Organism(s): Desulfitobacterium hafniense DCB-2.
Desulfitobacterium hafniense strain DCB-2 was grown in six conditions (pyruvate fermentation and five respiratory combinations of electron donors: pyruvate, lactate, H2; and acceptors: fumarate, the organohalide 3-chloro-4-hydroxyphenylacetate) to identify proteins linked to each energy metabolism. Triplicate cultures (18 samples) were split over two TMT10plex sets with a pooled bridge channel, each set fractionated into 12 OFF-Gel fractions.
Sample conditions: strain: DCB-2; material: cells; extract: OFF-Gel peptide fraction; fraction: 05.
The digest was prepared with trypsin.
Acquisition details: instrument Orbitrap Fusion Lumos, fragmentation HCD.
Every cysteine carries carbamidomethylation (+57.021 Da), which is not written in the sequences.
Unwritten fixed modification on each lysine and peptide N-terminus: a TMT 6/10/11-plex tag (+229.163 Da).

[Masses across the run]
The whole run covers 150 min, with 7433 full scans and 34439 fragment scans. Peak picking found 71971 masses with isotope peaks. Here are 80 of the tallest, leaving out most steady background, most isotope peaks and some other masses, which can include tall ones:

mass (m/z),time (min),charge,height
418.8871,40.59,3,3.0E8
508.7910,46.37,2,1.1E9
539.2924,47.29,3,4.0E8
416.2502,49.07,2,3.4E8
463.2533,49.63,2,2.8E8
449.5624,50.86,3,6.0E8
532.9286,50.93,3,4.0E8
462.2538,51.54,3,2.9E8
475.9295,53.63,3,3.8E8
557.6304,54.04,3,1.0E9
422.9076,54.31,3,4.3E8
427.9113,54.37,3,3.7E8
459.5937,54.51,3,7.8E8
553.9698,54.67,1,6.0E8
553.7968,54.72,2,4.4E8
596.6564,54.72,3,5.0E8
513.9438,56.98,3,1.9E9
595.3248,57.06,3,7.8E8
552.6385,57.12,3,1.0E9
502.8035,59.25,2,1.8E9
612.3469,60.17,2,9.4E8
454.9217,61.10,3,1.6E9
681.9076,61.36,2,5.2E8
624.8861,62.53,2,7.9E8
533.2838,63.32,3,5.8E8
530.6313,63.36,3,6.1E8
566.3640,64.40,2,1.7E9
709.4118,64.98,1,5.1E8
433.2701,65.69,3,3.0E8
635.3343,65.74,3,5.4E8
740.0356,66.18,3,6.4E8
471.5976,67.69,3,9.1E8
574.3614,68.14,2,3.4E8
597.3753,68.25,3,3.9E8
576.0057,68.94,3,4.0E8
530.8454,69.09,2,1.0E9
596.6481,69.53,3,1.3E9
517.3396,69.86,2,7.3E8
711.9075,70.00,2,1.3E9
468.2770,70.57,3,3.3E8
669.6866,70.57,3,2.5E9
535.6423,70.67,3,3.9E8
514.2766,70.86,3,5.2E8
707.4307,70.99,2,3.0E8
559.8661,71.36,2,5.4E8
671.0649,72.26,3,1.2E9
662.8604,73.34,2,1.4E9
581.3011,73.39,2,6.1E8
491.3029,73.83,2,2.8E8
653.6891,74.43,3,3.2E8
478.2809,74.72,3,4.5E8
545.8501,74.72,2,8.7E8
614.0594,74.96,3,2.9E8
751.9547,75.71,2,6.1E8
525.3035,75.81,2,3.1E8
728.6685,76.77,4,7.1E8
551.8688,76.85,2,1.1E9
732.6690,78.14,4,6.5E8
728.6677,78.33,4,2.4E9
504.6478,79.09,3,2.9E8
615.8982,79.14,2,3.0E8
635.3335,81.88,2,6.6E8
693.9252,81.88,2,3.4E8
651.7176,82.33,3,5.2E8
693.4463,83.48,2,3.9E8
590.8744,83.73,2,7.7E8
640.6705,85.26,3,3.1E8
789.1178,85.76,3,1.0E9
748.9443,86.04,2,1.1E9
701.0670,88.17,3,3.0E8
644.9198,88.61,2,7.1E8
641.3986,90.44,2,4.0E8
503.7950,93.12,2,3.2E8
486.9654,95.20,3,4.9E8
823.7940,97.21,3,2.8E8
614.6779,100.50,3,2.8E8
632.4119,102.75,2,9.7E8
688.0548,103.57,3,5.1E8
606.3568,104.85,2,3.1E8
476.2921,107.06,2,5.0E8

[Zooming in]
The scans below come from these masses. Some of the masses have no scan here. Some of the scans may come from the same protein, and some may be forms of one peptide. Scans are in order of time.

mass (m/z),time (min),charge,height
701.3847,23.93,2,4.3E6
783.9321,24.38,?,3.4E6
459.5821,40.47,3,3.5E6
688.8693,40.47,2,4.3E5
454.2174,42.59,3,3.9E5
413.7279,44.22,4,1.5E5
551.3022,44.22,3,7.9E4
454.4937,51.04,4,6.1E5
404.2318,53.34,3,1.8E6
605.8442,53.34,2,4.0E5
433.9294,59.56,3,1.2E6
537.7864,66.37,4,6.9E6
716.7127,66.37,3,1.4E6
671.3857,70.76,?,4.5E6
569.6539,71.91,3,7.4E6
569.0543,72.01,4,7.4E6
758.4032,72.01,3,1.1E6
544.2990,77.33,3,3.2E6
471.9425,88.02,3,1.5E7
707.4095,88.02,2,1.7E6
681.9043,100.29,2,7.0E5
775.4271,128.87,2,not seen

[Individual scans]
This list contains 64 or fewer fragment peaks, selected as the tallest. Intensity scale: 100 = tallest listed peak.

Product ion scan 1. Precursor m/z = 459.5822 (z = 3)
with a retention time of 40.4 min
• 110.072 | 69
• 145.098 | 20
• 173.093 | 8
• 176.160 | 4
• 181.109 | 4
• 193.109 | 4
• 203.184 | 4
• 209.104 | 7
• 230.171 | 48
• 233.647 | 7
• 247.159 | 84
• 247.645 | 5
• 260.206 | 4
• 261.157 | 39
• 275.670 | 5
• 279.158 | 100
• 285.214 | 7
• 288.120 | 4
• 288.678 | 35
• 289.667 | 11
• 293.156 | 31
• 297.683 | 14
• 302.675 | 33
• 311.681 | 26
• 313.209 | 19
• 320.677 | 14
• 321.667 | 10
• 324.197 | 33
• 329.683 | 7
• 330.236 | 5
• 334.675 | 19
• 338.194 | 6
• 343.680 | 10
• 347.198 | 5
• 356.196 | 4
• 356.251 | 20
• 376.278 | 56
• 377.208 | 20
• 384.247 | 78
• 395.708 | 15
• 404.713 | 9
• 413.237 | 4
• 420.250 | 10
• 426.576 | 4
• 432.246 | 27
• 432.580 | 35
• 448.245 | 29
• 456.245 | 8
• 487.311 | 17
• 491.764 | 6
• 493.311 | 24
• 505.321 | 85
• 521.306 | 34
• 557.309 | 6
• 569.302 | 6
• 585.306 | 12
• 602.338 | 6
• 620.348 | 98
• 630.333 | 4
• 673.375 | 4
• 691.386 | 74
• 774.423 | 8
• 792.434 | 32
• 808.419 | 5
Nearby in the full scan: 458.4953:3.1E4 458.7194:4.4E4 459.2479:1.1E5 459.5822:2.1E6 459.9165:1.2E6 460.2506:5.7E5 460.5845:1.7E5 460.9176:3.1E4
ID: M[Oxidation]AHTADEK (confidence 0.99)
Protein: ABC transporter related (Dhaf_2470, B8FU84)
Interpreted peaks:
376.28  y1
505.32  y2
620.35  y3
691.39  y4
792.43  y5
377.21  b1
448.25  b2
585.31  b3
293.16  b3(2+)
343.68  b4(2+)
487.31  y2-H2O
602.34  y3-H2O
673.38  y4-H2O
774.42  y5-H2O
456.25  y6-H2O(2+)
491.76  y7-H2O(2+)
384.25  b2-CH4SO
521.31  b3-CH4SO
334.68  b4-H2O(2+)
808.42  b6-CH4SO
420.25  a2
557.31  a3
145.10  int. TA-CO
173.09  int. TA
181.11  int. AH-CO
209.10  int. AH
288.12  int. TAD
110.07  imm H
230.17  whole tag

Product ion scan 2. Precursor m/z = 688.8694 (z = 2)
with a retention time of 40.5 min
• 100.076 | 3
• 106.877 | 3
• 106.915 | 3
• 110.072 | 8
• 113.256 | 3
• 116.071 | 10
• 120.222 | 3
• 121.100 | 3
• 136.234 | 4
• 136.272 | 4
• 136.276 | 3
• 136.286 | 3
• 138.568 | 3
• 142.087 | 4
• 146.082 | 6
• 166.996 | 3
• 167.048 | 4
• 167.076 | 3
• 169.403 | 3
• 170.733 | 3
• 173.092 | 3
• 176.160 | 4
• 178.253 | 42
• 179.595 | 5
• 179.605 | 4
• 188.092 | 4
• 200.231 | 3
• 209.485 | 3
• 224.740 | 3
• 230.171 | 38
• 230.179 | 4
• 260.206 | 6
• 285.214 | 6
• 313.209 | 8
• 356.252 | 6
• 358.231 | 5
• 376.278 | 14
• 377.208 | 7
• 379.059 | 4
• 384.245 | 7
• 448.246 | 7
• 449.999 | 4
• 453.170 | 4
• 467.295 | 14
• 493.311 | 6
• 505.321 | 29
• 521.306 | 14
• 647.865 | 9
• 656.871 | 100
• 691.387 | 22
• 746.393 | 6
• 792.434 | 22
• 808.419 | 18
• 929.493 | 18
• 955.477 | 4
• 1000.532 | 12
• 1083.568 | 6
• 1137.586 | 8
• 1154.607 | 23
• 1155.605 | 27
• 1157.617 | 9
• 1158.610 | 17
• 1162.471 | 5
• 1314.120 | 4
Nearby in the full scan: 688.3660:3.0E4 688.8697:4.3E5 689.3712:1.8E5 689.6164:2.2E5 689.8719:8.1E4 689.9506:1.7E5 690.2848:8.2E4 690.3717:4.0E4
Same neutral mass as scan 1, in a different charge state and at about the same time. Shared peaks include scan 1's b1, b2, y1, y2, y4 and y5.
ID: M[Oxidation]AHTADEK (confidence 0.99)
Protein: ABC transporter related (Dhaf_2470, B8FU84)
Interpreted peaks:
376.28  y1
505.32  y2
691.39  y4
792.43  y5
929.49  y6
1000.53  y7
377.21  b1
448.25  b2
384.25  b2-CH4SO
521.31  b3-CH4SO
808.42  b6-CH4SO
656.87  precursor-CH4SO(2+)
110.07  imm H
230.17  whole tag

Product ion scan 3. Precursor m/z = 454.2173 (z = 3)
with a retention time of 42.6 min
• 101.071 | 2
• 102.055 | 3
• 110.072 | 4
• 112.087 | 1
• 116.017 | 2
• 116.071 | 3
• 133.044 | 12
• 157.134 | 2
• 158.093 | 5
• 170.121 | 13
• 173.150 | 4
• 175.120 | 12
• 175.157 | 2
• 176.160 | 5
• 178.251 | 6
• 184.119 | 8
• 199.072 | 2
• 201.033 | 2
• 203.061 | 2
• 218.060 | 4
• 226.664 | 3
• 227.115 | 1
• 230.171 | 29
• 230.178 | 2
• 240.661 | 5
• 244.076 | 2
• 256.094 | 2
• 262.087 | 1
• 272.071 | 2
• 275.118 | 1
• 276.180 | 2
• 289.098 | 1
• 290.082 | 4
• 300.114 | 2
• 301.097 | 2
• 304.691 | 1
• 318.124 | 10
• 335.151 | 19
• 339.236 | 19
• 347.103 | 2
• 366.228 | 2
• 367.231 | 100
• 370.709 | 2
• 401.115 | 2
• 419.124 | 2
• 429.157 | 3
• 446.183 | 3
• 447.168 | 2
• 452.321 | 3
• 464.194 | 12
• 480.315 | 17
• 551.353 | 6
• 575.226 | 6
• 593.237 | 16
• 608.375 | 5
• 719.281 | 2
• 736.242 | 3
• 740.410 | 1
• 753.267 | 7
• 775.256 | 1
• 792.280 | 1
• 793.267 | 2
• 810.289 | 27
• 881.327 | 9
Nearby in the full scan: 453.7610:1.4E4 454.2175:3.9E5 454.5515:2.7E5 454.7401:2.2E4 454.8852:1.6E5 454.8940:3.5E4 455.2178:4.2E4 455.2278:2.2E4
ID: HLAGCEECR (confidence 0.99)
Protein: Anti-sigma-W factor RsiW (Dhaf_1602, B8FPC6)
Interpreted peaks:
175.12  y1
335.15  y2
464.19  y3
593.24  y4
753.27  y5
810.29  y6
881.33  y7
367.23  b1
184.12  b1(2+)
480.32  b2
240.66  b2(2+)
551.35  b3
276.18  b3(2+)
608.38  b4
304.69  b4(2+)
158.09  y1-NH3
318.12  y2-NH3
446.18  y3-H2O
447.17  y3-NH3
575.23  y4-H2O
736.24  y5-NH3
792.28  y6-H2O
793.27  y6-NH3
339.24  a1
452.32  a2
218.06  int. GC
262.09  int. CE-CO
272.07  int. CE-H2O
289.10  int. AGC
290.08  int. CE
347.10  int. GCE
401.12  int. CEE-H2O
419.12  int. CEE
102.06  imm E
110.07  imm H
112.09  imm R-NH3
133.04  imm C(cam)
230.17  whole tag

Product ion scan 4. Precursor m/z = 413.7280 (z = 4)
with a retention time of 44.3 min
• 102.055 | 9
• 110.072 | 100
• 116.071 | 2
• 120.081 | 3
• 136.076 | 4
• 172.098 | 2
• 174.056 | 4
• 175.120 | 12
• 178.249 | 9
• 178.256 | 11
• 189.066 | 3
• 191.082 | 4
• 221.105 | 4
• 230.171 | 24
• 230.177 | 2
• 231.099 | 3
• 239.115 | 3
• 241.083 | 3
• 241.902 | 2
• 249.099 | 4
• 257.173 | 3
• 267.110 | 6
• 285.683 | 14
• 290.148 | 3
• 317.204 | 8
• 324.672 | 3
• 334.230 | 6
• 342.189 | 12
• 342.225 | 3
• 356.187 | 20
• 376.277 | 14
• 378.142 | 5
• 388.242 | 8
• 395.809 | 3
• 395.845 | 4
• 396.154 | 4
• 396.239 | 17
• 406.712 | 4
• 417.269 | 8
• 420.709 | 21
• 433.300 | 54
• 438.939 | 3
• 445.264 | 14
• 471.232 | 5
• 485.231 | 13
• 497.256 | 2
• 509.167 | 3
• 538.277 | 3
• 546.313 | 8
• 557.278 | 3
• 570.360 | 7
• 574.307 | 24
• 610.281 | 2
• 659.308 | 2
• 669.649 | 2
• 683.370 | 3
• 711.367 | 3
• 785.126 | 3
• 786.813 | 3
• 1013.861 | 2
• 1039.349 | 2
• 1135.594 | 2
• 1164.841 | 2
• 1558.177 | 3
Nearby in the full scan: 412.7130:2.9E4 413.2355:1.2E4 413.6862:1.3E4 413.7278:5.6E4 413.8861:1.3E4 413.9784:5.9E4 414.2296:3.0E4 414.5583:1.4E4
ID: SQEHEELHGK (confidence 0.99)
Protein: ABC transporter related (Dhaf_2470, B8FU84)
Interpreted peaks:
376.28  y1
433.30  y2
570.36  y3
285.68  y3(2+)
342.23  y4(2+)
317.20  b1
445.26  b2
574.31  b3
711.37  b4
356.19  b4(2+)
420.71  b5(2+)
485.23  b6(2+)
557.28  b3-NH3
417.27  a2
546.31  a3
683.37  a4
239.12  int. EH-CO
249.10  int. EH-H2O
267.11  int. EH
378.14  int. EHE-H2O
396.15  int. EHE
102.06  imm E
110.07  imm H
230.17  whole tag

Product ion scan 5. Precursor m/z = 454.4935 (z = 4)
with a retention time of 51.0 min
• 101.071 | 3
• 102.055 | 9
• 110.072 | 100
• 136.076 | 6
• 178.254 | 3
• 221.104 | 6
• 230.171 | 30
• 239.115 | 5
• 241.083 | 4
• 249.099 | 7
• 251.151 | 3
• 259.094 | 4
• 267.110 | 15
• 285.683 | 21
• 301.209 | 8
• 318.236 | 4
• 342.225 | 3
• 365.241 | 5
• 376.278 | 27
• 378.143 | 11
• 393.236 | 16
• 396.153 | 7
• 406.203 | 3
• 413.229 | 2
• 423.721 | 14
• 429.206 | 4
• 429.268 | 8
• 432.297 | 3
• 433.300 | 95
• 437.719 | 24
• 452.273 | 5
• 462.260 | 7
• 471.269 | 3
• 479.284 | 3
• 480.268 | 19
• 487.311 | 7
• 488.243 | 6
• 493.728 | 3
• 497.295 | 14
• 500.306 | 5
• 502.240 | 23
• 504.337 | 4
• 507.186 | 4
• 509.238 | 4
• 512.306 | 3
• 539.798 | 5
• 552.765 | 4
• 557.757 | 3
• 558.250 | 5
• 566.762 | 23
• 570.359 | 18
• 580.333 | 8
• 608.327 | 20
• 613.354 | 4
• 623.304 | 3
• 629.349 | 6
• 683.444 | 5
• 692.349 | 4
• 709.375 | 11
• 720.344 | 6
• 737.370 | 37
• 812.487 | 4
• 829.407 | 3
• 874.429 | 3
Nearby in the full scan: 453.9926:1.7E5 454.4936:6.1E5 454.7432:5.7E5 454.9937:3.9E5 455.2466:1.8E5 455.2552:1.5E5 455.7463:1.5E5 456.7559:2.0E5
Relative to scan 4, this peptide measures about 163.06 Da heavier. The peaks in common include that scan's y1, y2, y3, y3(2+) and y4(2+). Moved by the same mass, divided by the ion's charge: scan 4's b1 to 480.27 (b2 here), b2 to 608.33 (b3 here), b3 to 737.37 (b4 here), b4 to 874.43 (b5 here), b4(2+) to 437.72 (b5(2+) here).
ID: YSQEHEELHGK (confidence 0.99)
Protein: ABC transporter related (Dhaf_2470, B8FU84)
Interpreted peaks:
376.28  y1
433.30  y2
570.36  y3
285.68  y3(2+)
683.44  y4
342.23  y4(2+)
812.49  y5
471.27  y6(2+)
539.80  y7(2+)
393.24  b1
480.27  b2
608.33  b3
737.37  b4
874.43  b5
437.72  b5(2+)
502.24  b6(2+)
566.76  b7(2+)
623.30  b8(2+)
720.34  b10(2+)
462.26  b2-H2O
429.21  b5-NH3(2+)
493.73  b6-NH3(2+)
557.76  b7-H2O(2+)
558.25  b7-NH3(2+)
365.24  a1
452.27  a2
580.33  a3
709.38  a4
239.12  int. EH-CO
241.08  int. EE-H2O
249.10  int. EH-H2O
251.15  int. LH
259.09  int. EE
267.11  int. EH
378.14  int. EHE-H2O
396.15  int. EHE
509.24  int. HEEL
101.07  imm Q
102.06  imm E
110.07  imm H
136.08  imm Y
230.17  whole tag

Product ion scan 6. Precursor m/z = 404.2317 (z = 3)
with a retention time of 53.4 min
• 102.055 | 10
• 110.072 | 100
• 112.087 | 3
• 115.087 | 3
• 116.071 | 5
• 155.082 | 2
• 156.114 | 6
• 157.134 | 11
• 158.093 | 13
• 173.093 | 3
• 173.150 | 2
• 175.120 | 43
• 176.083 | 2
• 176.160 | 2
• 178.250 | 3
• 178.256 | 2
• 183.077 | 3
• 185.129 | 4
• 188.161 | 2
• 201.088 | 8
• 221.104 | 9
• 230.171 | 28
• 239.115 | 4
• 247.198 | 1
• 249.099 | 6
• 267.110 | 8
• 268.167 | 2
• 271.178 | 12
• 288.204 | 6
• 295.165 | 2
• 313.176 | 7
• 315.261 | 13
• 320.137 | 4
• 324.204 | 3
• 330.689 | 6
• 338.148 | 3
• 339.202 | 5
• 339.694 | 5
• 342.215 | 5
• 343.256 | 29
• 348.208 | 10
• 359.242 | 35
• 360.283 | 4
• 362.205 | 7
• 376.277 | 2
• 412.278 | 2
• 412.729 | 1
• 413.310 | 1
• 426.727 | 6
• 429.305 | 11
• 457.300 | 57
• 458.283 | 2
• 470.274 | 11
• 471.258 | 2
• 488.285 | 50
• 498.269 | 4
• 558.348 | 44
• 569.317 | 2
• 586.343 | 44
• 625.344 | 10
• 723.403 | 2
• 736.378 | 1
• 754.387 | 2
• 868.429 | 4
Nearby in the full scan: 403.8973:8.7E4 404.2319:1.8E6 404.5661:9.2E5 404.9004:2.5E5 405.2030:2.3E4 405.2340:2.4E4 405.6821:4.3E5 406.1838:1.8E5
ID: LNEHEAIR (confidence 0.99)
Protein: Uncharacterized protein (Dhaf_0913, B8FY89)
Interpreted peaks:
175.12  y1
288.20  y2
359.24  y3
488.29  y4
625.34  y5
313.18  y5(2+)
754.39  y6
868.43  y7
343.26  b1
457.30  b2
586.34  b3
723.40  b4
362.21  b4(2+)
426.73  b5(2+)
158.09  y1-NH3
271.18  y2-NH3
342.22  y3-NH3
470.27  y4-H2O
471.26  y4-NH3
736.38  y6-H2O
569.32  b3-NH3
315.26  a1
429.31  a2
558.35  a3
157.13  int. AI-CO
173.09  int. EA-CO
183.08  int. EA-H2O
185.13  int. AI
201.09  int. EA
239.12  int. EH-CO
249.10  int. EH-H2O
267.11  int. EH
320.14  int. HEA-H2O
338.15  int. HEA
102.06  imm E
110.07  imm H
112.09  imm R-NH3
230.17  whole tag

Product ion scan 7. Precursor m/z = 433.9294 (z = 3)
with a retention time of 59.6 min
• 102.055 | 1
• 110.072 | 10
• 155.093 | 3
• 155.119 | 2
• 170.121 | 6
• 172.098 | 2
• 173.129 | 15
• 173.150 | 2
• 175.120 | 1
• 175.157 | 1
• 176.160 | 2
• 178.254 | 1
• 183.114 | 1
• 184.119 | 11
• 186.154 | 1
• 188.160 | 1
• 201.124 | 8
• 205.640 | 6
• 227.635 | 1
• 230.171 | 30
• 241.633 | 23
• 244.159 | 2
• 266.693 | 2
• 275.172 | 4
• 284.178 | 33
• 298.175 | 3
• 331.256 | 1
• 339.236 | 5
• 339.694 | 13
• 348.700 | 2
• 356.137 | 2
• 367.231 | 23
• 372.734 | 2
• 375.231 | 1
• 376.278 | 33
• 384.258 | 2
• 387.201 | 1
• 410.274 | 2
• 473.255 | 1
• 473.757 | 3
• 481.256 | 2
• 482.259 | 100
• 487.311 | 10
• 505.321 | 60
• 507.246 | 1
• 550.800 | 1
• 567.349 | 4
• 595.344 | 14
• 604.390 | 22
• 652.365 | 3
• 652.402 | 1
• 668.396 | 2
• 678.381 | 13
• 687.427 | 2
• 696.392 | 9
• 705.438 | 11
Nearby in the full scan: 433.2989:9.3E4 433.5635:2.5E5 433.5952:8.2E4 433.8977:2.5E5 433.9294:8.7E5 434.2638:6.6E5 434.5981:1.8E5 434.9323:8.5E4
ID: HDITVEK (confidence 0.99)
Protein: Uncharacterized protein (Dhaf_0913, B8FY89)
Interpreted peaks:
376.28  y1
505.32  y2
604.39  y3
705.44  y4
367.23  b1
184.12  b1(2+)
482.26  b2
241.63  b2(2+)
595.34  b3
298.18  b3(2+)
696.39  b4
348.70  b4(2+)
487.31  y2-H2O
244.16  y2-H2O(2+)
687.43  y4-H2O
678.38  b4-H2O
339.69  b4-H2O(2+)
339.24  a1
567.35  a3
668.40  a4
173.13  int. TV-CO
183.11  int. TV-H2O
201.12  int. TV
102.06  imm E
110.07  imm H
230.17  whole tag

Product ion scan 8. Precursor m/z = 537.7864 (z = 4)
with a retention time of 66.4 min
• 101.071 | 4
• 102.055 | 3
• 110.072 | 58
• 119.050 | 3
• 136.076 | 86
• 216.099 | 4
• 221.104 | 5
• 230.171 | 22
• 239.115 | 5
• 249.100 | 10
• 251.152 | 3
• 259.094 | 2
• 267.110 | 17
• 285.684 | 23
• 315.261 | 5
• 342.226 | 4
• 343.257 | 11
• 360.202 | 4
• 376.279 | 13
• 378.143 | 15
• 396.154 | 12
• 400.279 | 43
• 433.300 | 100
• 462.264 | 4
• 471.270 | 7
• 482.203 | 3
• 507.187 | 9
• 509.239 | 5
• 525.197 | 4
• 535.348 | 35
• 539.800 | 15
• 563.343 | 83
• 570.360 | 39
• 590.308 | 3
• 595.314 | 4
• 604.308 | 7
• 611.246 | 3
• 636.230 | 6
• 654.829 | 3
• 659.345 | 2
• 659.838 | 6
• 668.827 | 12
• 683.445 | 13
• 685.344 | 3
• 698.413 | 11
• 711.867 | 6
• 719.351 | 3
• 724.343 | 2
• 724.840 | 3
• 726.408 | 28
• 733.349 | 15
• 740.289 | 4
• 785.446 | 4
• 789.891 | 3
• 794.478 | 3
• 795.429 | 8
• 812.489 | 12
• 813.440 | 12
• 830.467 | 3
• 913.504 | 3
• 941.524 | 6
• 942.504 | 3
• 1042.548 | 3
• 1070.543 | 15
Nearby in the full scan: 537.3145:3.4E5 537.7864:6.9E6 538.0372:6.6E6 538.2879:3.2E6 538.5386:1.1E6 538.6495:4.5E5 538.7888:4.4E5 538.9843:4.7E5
Relative to scan 5, this peptide measures about 333.17 Da heavier. Recurring here: scan 5's y2, y3, y3(2+), y4, y4(2+), y5, y6(2+) and y7(2+). Moved by the same mass, divided by the ion's charge: scan 5's b1 to 726.41 (b4 here), b2 to 813.44 (b5 here), b4 to 1070.54 (b7 here), b5(2+) to 604.31 (b8(2+) here), b6(2+) to 668.83 (b9(2+) here).
ID: LGYYSQEHEELHGK (confidence 0.99)
Protein: ABC transporter related (Dhaf_2470, B8FU84)
Interpreted peaks:
376.28  y1
433.30  y2
570.36  y3
285.68  y3(2+)
683.45  y4
342.23  y4(2+)
812.49  y5
941.52  y6
471.27  y6(2+)
539.80  y7(2+)
360.20  y7(3+)
711.87  y10(2+)
343.26  b1
400.28  b2
563.34  b3
726.41  b4
813.44  b5
1070.54  b7
604.31  b8(2+)
668.83  b9(2+)
733.35  b10(2+)
789.89  b11(2+)
794.48  y5-H2O
462.26  y6-H2O(2+)
595.31  y8-H2O(2+)
659.35  y9-H2O(2+)
659.84  y9-NH3(2+)
795.43  b5-H2O
724.34  b10-H2O(2+)
724.84  b10-NH3(2+)
315.26  a1
535.35  a3
698.41  a4
785.45  a5
1042.55  a7
216.10  int. SQ
239.12  int. EH-CO
249.10  int. EH-H2O
251.15  int. LH
259.09  int. EE
267.11  int. EH
378.14  int. EHE-H2O
396.15  int. EHE
482.20  int. SQEH
509.24  int. HEEL
525.20  int. EHEE
101.07  imm Q
102.06  imm E
110.07  imm H
136.08  imm Y
230.17  whole tag

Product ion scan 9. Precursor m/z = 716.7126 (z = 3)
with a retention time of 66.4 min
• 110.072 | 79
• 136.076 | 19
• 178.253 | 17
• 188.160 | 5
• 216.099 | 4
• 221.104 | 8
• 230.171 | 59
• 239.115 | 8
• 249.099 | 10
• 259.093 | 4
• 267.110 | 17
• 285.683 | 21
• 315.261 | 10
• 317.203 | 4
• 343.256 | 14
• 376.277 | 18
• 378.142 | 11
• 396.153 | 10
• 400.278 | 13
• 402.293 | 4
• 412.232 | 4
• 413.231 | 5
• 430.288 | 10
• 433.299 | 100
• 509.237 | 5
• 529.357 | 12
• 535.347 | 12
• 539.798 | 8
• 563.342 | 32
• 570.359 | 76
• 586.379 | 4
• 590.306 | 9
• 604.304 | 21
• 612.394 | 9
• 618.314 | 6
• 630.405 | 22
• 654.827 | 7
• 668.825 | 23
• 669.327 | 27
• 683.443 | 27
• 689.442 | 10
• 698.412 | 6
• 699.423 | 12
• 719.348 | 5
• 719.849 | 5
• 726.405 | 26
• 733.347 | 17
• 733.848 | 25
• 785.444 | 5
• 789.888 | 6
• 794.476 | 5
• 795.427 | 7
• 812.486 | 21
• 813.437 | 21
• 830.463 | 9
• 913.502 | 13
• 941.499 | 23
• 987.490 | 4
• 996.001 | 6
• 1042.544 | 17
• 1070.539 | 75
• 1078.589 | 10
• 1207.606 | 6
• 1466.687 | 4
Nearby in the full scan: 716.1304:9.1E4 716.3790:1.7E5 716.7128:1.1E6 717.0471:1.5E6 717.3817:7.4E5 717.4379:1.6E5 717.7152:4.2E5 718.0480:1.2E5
Same neutral mass as scan 8, in a different charge state and at about the same time. Shared peaks include that scan's b11(2+), y1, y2, y3, y3(2+), y4, y5 and y7(2+).
ID: LGYYSQEHEELHGK (confidence 0.99)
Protein: ABC transporter related (Dhaf_2470, B8FU84)
Interpreted peaks:
376.28  y1
433.30  y2
570.36  y3
285.68  y3(2+)
683.44  y4
812.49  y5
1078.59  y7
539.80  y7(2+)
343.26  b1
400.28  b2
563.34  b3
726.41  b4
813.44  b5
941.50  b6
1070.54  b7
1207.61  b8
604.30  b8(2+)
668.83  b9(2+)
733.35  b10(2+)
789.89  b11(2+)
794.48  y5-H2O
795.43  b5-H2O
315.26  a1
535.35  a3
698.41  a4
785.44  a5
913.50  a6
1042.54  a7
216.10  int. SQ
239.12  int. EH-CO
249.10  int. EH-H2O
259.09  int. EE
267.11  int. EH
378.14  int. EHE-H2O
396.15  int. EHE
509.24  int. HEEL
110.07  imm H
136.08  imm Y
230.17  whole tag
669.33  b9(2+)+i
733.85  b10(2+)+i

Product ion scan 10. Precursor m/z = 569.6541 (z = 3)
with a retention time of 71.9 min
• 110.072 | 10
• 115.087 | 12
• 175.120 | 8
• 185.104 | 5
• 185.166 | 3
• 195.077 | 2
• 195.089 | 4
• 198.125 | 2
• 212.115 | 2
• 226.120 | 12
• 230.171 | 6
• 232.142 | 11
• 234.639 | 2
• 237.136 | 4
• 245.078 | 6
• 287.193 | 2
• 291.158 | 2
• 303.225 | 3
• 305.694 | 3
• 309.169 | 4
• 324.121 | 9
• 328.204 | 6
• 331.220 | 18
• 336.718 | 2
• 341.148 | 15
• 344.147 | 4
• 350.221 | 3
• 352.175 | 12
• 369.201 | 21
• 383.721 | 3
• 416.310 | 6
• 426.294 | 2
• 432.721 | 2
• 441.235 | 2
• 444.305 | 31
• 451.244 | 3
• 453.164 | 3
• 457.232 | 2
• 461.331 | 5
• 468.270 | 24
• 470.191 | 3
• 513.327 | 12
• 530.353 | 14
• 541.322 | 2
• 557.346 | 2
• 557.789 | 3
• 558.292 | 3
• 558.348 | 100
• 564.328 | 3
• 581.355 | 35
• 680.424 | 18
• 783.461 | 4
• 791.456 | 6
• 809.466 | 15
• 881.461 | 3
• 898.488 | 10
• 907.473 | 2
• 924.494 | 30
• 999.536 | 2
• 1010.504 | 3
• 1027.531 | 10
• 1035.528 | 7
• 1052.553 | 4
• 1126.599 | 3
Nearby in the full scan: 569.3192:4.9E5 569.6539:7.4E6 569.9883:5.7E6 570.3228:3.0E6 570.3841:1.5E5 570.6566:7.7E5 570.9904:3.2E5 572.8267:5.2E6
ID: TLNPQDEVLVHGR (confidence 0.99)
Protein: Phenazine biosynthesis protein PhzF family (Dhaf_2532, B8FUE5)
Interpreted peaks:
175.12  y1
232.14  y2
369.20  y3
185.10  y3(2+)
468.27  y4
234.64  y4(2+)
581.36  y5
680.42  y6
809.47  y7
924.49  y8
1052.55  y9
331.22  b1
444.31  b2
558.35  b3
783.46  b5
898.49  b6
1027.53  b7
1126.60  b8
352.18  y3-NH3
451.24  y4-NH3
564.33  y5-NH3
791.46  y7-H2O
907.47  y8-NH3
1035.53  y9-NH3
426.29  b2-H2O
541.32  b3-NH3
881.46  b6-NH3
1010.50  b7-NH3
303.23  a1
416.31  a2
530.35  a3
999.54  a7
195.09  int. HG
198.13  int. PQ-CO
226.12  int. PQ
237.14  int. VH
245.08  int. DE
341.15  int. PQD
344.15  int. DEV
350.22  int. LVH
457.23  int. DEVL
470.19  int. PQDE
110.07  imm H
230.17  whole tag

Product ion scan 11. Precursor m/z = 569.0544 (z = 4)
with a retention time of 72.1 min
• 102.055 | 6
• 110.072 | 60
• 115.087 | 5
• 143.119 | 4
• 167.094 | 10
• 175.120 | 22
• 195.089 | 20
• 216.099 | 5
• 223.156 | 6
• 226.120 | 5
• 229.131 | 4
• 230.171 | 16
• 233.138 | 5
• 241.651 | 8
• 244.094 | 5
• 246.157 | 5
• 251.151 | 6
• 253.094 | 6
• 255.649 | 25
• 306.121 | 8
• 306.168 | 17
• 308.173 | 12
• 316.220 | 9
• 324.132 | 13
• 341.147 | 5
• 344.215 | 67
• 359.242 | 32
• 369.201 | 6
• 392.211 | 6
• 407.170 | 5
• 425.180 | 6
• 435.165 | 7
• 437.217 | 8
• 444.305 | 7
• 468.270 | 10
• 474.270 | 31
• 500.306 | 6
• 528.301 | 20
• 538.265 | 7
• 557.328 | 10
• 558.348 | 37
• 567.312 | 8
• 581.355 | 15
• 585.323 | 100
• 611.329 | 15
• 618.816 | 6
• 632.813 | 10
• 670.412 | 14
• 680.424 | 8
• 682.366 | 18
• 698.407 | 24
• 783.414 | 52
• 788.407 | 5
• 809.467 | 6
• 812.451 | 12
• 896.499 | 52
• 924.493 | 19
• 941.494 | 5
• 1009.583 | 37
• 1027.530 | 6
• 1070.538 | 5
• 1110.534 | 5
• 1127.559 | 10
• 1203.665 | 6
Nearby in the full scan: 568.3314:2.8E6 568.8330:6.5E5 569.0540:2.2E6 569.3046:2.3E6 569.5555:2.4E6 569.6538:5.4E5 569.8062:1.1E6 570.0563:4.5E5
ID: NPSGLNEEGHLITAHDLAR (confidence 0.99)
Protein: Serine-type D-Ala-D-Ala carboxypeptidase (Dhaf_2745, B8FWF9)
Interpreted peaks:
175.12  y1
246.16  y2
359.24  y3
474.27  y4
611.33  y5
306.17  y5(2+)
682.37  y6
783.41  y7
392.21  y7(2+)
896.50  y8
1009.58  y9
1203.67  y11
788.41  y14(2+)
344.22  b1
528.30  b3
585.32  b4
698.41  b5
812.45  b6
941.49  b7
1070.54  b8
1127.56  b9
632.81  b10(2+)
229.13  y2-NH3
567.31  b4-H2O
1110.53  b9-NH3
316.22  a1
500.31  a3
557.33  a4
670.41  a5
167.09  int. GH-CO
195.09  int. GH
216.10  int. NE-CO
223.16  int. HL-CO
244.09  int. NE
251.15  int. HL
253.09  int. HD
306.12  int. EGH-H2O
308.17  int. GHL
324.13  int. EGH
425.18  int. TAHD
437.22  int. EGHL
102.06  imm E
110.07  imm H
230.17  whole tag

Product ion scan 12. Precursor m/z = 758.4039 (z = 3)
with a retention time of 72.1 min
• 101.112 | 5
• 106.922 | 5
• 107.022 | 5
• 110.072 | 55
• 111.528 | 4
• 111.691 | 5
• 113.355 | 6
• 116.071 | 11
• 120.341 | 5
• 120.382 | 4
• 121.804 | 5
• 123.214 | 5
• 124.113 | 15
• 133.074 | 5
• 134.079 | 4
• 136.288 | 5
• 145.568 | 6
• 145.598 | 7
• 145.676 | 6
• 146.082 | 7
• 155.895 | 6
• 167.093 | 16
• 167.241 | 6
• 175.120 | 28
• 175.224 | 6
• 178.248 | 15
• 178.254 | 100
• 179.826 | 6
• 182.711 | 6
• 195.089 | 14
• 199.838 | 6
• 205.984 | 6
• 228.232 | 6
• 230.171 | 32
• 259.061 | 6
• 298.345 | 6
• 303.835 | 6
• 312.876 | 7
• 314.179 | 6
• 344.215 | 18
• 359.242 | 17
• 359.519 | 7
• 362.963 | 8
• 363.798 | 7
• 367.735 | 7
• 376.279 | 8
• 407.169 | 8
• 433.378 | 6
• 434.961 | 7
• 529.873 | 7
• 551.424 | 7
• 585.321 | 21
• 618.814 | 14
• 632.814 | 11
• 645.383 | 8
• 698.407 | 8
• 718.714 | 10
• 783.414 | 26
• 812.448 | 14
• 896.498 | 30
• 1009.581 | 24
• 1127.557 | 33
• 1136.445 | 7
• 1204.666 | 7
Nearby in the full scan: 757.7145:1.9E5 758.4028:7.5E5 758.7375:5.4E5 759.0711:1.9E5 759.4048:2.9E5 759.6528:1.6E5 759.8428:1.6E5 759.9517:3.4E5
Same neutral mass as scan 11, in a different charge state and at about the same time. The peaks in common include that scan's b6, b9, b10(2+), y1, y3, y7, y8 and y9.
ID: NPSGLNEEGHLITAHDLAR (confidence 0.99)
Protein: Serine-type D-Ala-D-Ala carboxypeptidase (Dhaf_2745, B8FWF9)
Interpreted peaks:
175.12  y1
359.24  y3
783.41  y7
896.50  y8
1009.58  y9
344.22  b1
585.32  b4
698.41  b5
812.45  b6
1127.56  b9
632.81  b10(2+)
110.07  imm H
230.17  whole tag

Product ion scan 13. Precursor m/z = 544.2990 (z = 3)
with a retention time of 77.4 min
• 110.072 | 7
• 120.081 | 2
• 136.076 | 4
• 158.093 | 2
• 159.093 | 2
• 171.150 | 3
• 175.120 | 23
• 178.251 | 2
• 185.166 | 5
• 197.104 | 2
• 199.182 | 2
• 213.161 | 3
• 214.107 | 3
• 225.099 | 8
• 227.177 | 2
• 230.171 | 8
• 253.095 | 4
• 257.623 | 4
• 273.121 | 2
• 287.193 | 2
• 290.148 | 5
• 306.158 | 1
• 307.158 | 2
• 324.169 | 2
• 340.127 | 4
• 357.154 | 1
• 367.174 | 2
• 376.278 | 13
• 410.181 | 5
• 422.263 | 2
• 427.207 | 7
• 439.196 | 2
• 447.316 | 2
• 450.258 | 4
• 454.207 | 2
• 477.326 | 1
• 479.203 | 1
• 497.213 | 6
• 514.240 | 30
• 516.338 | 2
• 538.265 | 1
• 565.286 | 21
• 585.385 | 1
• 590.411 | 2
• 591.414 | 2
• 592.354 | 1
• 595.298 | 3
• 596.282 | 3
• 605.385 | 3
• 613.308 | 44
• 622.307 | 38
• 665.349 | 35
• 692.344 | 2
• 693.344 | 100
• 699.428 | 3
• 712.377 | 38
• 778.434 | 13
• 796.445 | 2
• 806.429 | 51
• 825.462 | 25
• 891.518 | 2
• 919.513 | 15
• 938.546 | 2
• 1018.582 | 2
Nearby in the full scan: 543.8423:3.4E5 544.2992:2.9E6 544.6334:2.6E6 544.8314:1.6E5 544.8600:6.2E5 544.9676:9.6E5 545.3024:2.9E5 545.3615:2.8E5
ID: GYDGAILVVSHDR (confidence 0.99)
Protein: ABC transporter related (Dhaf_2470, B8FU84)
Interpreted peaks:
175.12  y1
290.15  y2
427.21  y3
214.11  y3(2+)
514.24  y4
257.62  y4(2+)
613.31  y5
307.16  y5(2+)
712.38  y6
825.46  y7
938.55  y8
287.19  b1
450.26  b2
565.29  b3
622.31  b4
693.34  b5
806.43  b6
919.51  b7
1018.58  b8
158.09  y1-NH3
273.12  y2-NH3
410.18  y3-NH3
497.21  y4-NH3
595.30  y5-H2O
596.28  y5-NH3
422.26  a2
665.35  a5
778.43  a6
891.52  a7
185.17  int. LV-CO
197.10  int. SH-CO
199.18  int. IL-CO
213.16  int. LV
225.10  int. SH
227.18  int. IL
253.10  int. HD
306.16  int. VSH-H2O
324.17  int. VSH
340.13  int. SHD
439.20  int. VSHD
110.07  imm H
136.08  imm Y
230.17  whole tag
Another precursor seems to contribute: LLENHGFTDK (3+, m/z 544.65): y1 376.28, b3 585.39, y3 592.35, b4 699.43, y5 796.45

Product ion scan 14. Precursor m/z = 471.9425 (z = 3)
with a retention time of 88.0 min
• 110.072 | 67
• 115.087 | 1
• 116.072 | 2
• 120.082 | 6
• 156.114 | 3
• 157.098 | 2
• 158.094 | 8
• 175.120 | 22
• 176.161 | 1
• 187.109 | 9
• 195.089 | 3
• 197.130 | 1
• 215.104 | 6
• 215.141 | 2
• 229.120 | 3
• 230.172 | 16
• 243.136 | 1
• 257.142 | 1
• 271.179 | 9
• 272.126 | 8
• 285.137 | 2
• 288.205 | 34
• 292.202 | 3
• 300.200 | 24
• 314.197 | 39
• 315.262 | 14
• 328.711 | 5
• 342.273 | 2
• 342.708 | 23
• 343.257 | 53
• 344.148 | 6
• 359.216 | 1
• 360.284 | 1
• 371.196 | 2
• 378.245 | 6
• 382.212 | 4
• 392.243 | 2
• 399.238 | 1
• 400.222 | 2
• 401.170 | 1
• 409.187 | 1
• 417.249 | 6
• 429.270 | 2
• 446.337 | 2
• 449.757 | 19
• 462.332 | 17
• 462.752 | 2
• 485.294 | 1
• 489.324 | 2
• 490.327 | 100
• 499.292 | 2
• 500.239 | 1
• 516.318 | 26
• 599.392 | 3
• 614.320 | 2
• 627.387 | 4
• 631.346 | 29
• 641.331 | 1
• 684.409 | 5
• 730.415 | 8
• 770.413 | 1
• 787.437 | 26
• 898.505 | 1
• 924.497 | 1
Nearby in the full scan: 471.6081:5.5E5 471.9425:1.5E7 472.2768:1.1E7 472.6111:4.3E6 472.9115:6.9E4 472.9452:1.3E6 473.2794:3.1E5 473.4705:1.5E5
ID: LFHGVDVELR (confidence 0.99)
Protein: ABC transporter related (Dhaf_2470, B8FU84)
Interpreted peaks:
175.12  y1
288.21  y2
417.25  y3
516.32  y4
631.35  y5
730.42  y6
787.44  y7
924.50  y8
462.75  y8(2+)
343.26  b1
490.33  b2
627.39  b3
314.20  b3(2+)
684.41  b4
342.71  b4(2+)
392.24  b5(2+)
898.51  b6
449.76  b6(2+)
499.29  b7(2+)
158.09  y1-NH3
271.18  y2-NH3
399.24  y3-H2O
400.22  y3-NH3
614.32  y5-NH3
770.41  y7-NH3
315.26  a1
462.33  a2
599.39  a3
157.10  int. GV
187.11  int. VD-CO
195.09  int. HG
215.10  int. VD
215.14  int. EL-CO
229.12  int. VE
243.14  int. EL
257.14  int. FH-CO
272.13  int. GVD
285.14  int. FH
344.15  int. DVE
371.20  int. GVDV
409.19  int. HGVD
110.07  imm H
120.08  imm F
230.17  whole tag

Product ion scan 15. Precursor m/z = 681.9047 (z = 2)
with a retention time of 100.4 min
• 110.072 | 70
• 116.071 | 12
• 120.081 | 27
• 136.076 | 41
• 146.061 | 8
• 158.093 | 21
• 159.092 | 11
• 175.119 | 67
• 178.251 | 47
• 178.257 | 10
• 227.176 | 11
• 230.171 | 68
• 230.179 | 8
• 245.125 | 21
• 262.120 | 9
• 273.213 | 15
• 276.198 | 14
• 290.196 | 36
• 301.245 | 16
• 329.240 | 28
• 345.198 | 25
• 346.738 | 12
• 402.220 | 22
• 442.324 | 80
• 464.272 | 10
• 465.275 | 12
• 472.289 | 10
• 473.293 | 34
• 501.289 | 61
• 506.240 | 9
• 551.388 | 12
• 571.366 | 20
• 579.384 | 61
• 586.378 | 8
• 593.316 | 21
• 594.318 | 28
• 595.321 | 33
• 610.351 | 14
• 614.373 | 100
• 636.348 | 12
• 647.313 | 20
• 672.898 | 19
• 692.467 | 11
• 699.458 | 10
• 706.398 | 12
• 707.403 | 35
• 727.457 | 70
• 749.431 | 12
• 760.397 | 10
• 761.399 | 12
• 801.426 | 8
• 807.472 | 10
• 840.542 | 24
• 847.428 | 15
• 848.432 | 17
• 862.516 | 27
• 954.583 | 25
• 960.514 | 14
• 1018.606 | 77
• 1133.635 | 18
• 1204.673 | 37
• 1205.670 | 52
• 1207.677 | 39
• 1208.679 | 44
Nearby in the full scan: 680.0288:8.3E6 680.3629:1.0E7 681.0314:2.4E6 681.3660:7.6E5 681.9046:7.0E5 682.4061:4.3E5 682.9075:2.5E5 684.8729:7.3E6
ID: DGVIILNFSR (confidence 0.99)
Protein: D-3-phosphoglycerate dehydrogenase (Dhaf_4578, B8FWT1)
Interpreted peaks:
175.12  y1
636.35  y5
749.43  y6
862.52  y7
1018.61  y9
345.20  b1
402.22  b2
501.29  b3
614.37  b4
727.46  b5
840.54  b6
954.58  b7
158.09  y1-NH3
245.13  y2-NH3
506.24  y4-NH3
472.29  y8-H2O(2+)
473.29  a3
586.38  a4
699.46  a5
672.90  precursor-H2O(2+)
120.08  imm F
230.17  whole tag

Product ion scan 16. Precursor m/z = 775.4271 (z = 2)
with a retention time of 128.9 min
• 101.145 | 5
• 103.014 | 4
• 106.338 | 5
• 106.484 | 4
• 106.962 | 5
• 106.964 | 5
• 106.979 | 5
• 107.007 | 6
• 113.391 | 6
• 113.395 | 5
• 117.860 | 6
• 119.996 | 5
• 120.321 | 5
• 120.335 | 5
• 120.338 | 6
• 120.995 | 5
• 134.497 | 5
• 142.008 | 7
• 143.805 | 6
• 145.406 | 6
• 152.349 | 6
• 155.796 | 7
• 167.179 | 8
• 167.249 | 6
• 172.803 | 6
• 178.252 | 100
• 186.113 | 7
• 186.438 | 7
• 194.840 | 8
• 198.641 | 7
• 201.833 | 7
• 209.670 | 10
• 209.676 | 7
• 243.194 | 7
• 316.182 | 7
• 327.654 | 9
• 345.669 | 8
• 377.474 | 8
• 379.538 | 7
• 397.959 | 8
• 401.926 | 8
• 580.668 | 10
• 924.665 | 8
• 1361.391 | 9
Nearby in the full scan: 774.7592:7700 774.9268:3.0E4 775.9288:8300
ID: no confident match

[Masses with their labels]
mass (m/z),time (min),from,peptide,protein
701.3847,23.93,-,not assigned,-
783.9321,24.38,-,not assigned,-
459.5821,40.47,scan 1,M[Oxidation]AHTADEK,ABC transporter related (B8FU84)
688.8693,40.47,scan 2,M[Oxidation]AHTADEK,ABC transporter related (B8FU84)
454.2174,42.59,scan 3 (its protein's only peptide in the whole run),HLAGCEECR,Anti-sigma-W factor RsiW (B8FPC6) (rests on one peptide)
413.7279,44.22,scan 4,SQEHEELHGK,ABC transporter related (B8FU84)
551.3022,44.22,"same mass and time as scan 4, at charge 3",SQEHEELHGK,ABC transporter related (B8FU84)
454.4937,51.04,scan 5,YSQEHEELHGK,ABC transporter related (B8FU84)
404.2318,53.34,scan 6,LNEHEAIR,Uncharacterized protein (B8FY89)
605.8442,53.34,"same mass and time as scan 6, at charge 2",LNEHEAIR,Uncharacterized protein (B8FY89)
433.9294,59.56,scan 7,HDITVEK,Uncharacterized protein (B8FY89)
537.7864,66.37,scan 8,LGYYSQEHEELHGK,ABC transporter related (B8FU84)
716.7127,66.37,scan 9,LGYYSQEHEELHGK,ABC transporter related (B8FU84)
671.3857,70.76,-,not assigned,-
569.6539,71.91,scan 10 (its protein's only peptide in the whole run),TLNPQDEVLVHGR,Phenazine biosynthesis protein PhzF family (B8FUE5) (rests on one peptide)
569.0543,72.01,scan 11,NPSGLNEEGHLITAHDLAR,Serine-type D-Ala-D-Ala carboxypeptidase (B8FWF9)
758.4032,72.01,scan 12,NPSGLNEEGHLITAHDLAR,Serine-type D-Ala-D-Ala carboxypeptidase (B8FWF9)
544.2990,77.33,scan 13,GYDGAILVVSHDR,ABC transporter related (B8FU84)
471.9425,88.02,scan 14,LFHGVDVELR,ABC transporter related (B8FU84)
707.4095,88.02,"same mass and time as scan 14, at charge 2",LFHGVDVELR,ABC transporter related (B8FU84)
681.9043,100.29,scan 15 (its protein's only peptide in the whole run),DGVIILNFSR,D-3-phosphoglycerate dehydrogenase (B8FWT1) (rests on one peptide)
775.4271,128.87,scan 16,not assigned,-

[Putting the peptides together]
- Scans 1, 2, 4, 5, 8, 9, 13 and 14: 6 peptides of ABC transporter related (Dhaf_2470, B8FU84). These scans cover residues 106-113, 201-213, 333-342 and 382-395 of its 620 residues.
- Scans 6 and 7: 2 peptides of Uncharacterized protein (Dhaf_0913, B8FY89). These scans cover residues 255-261 and 450-457 of its 462 residues.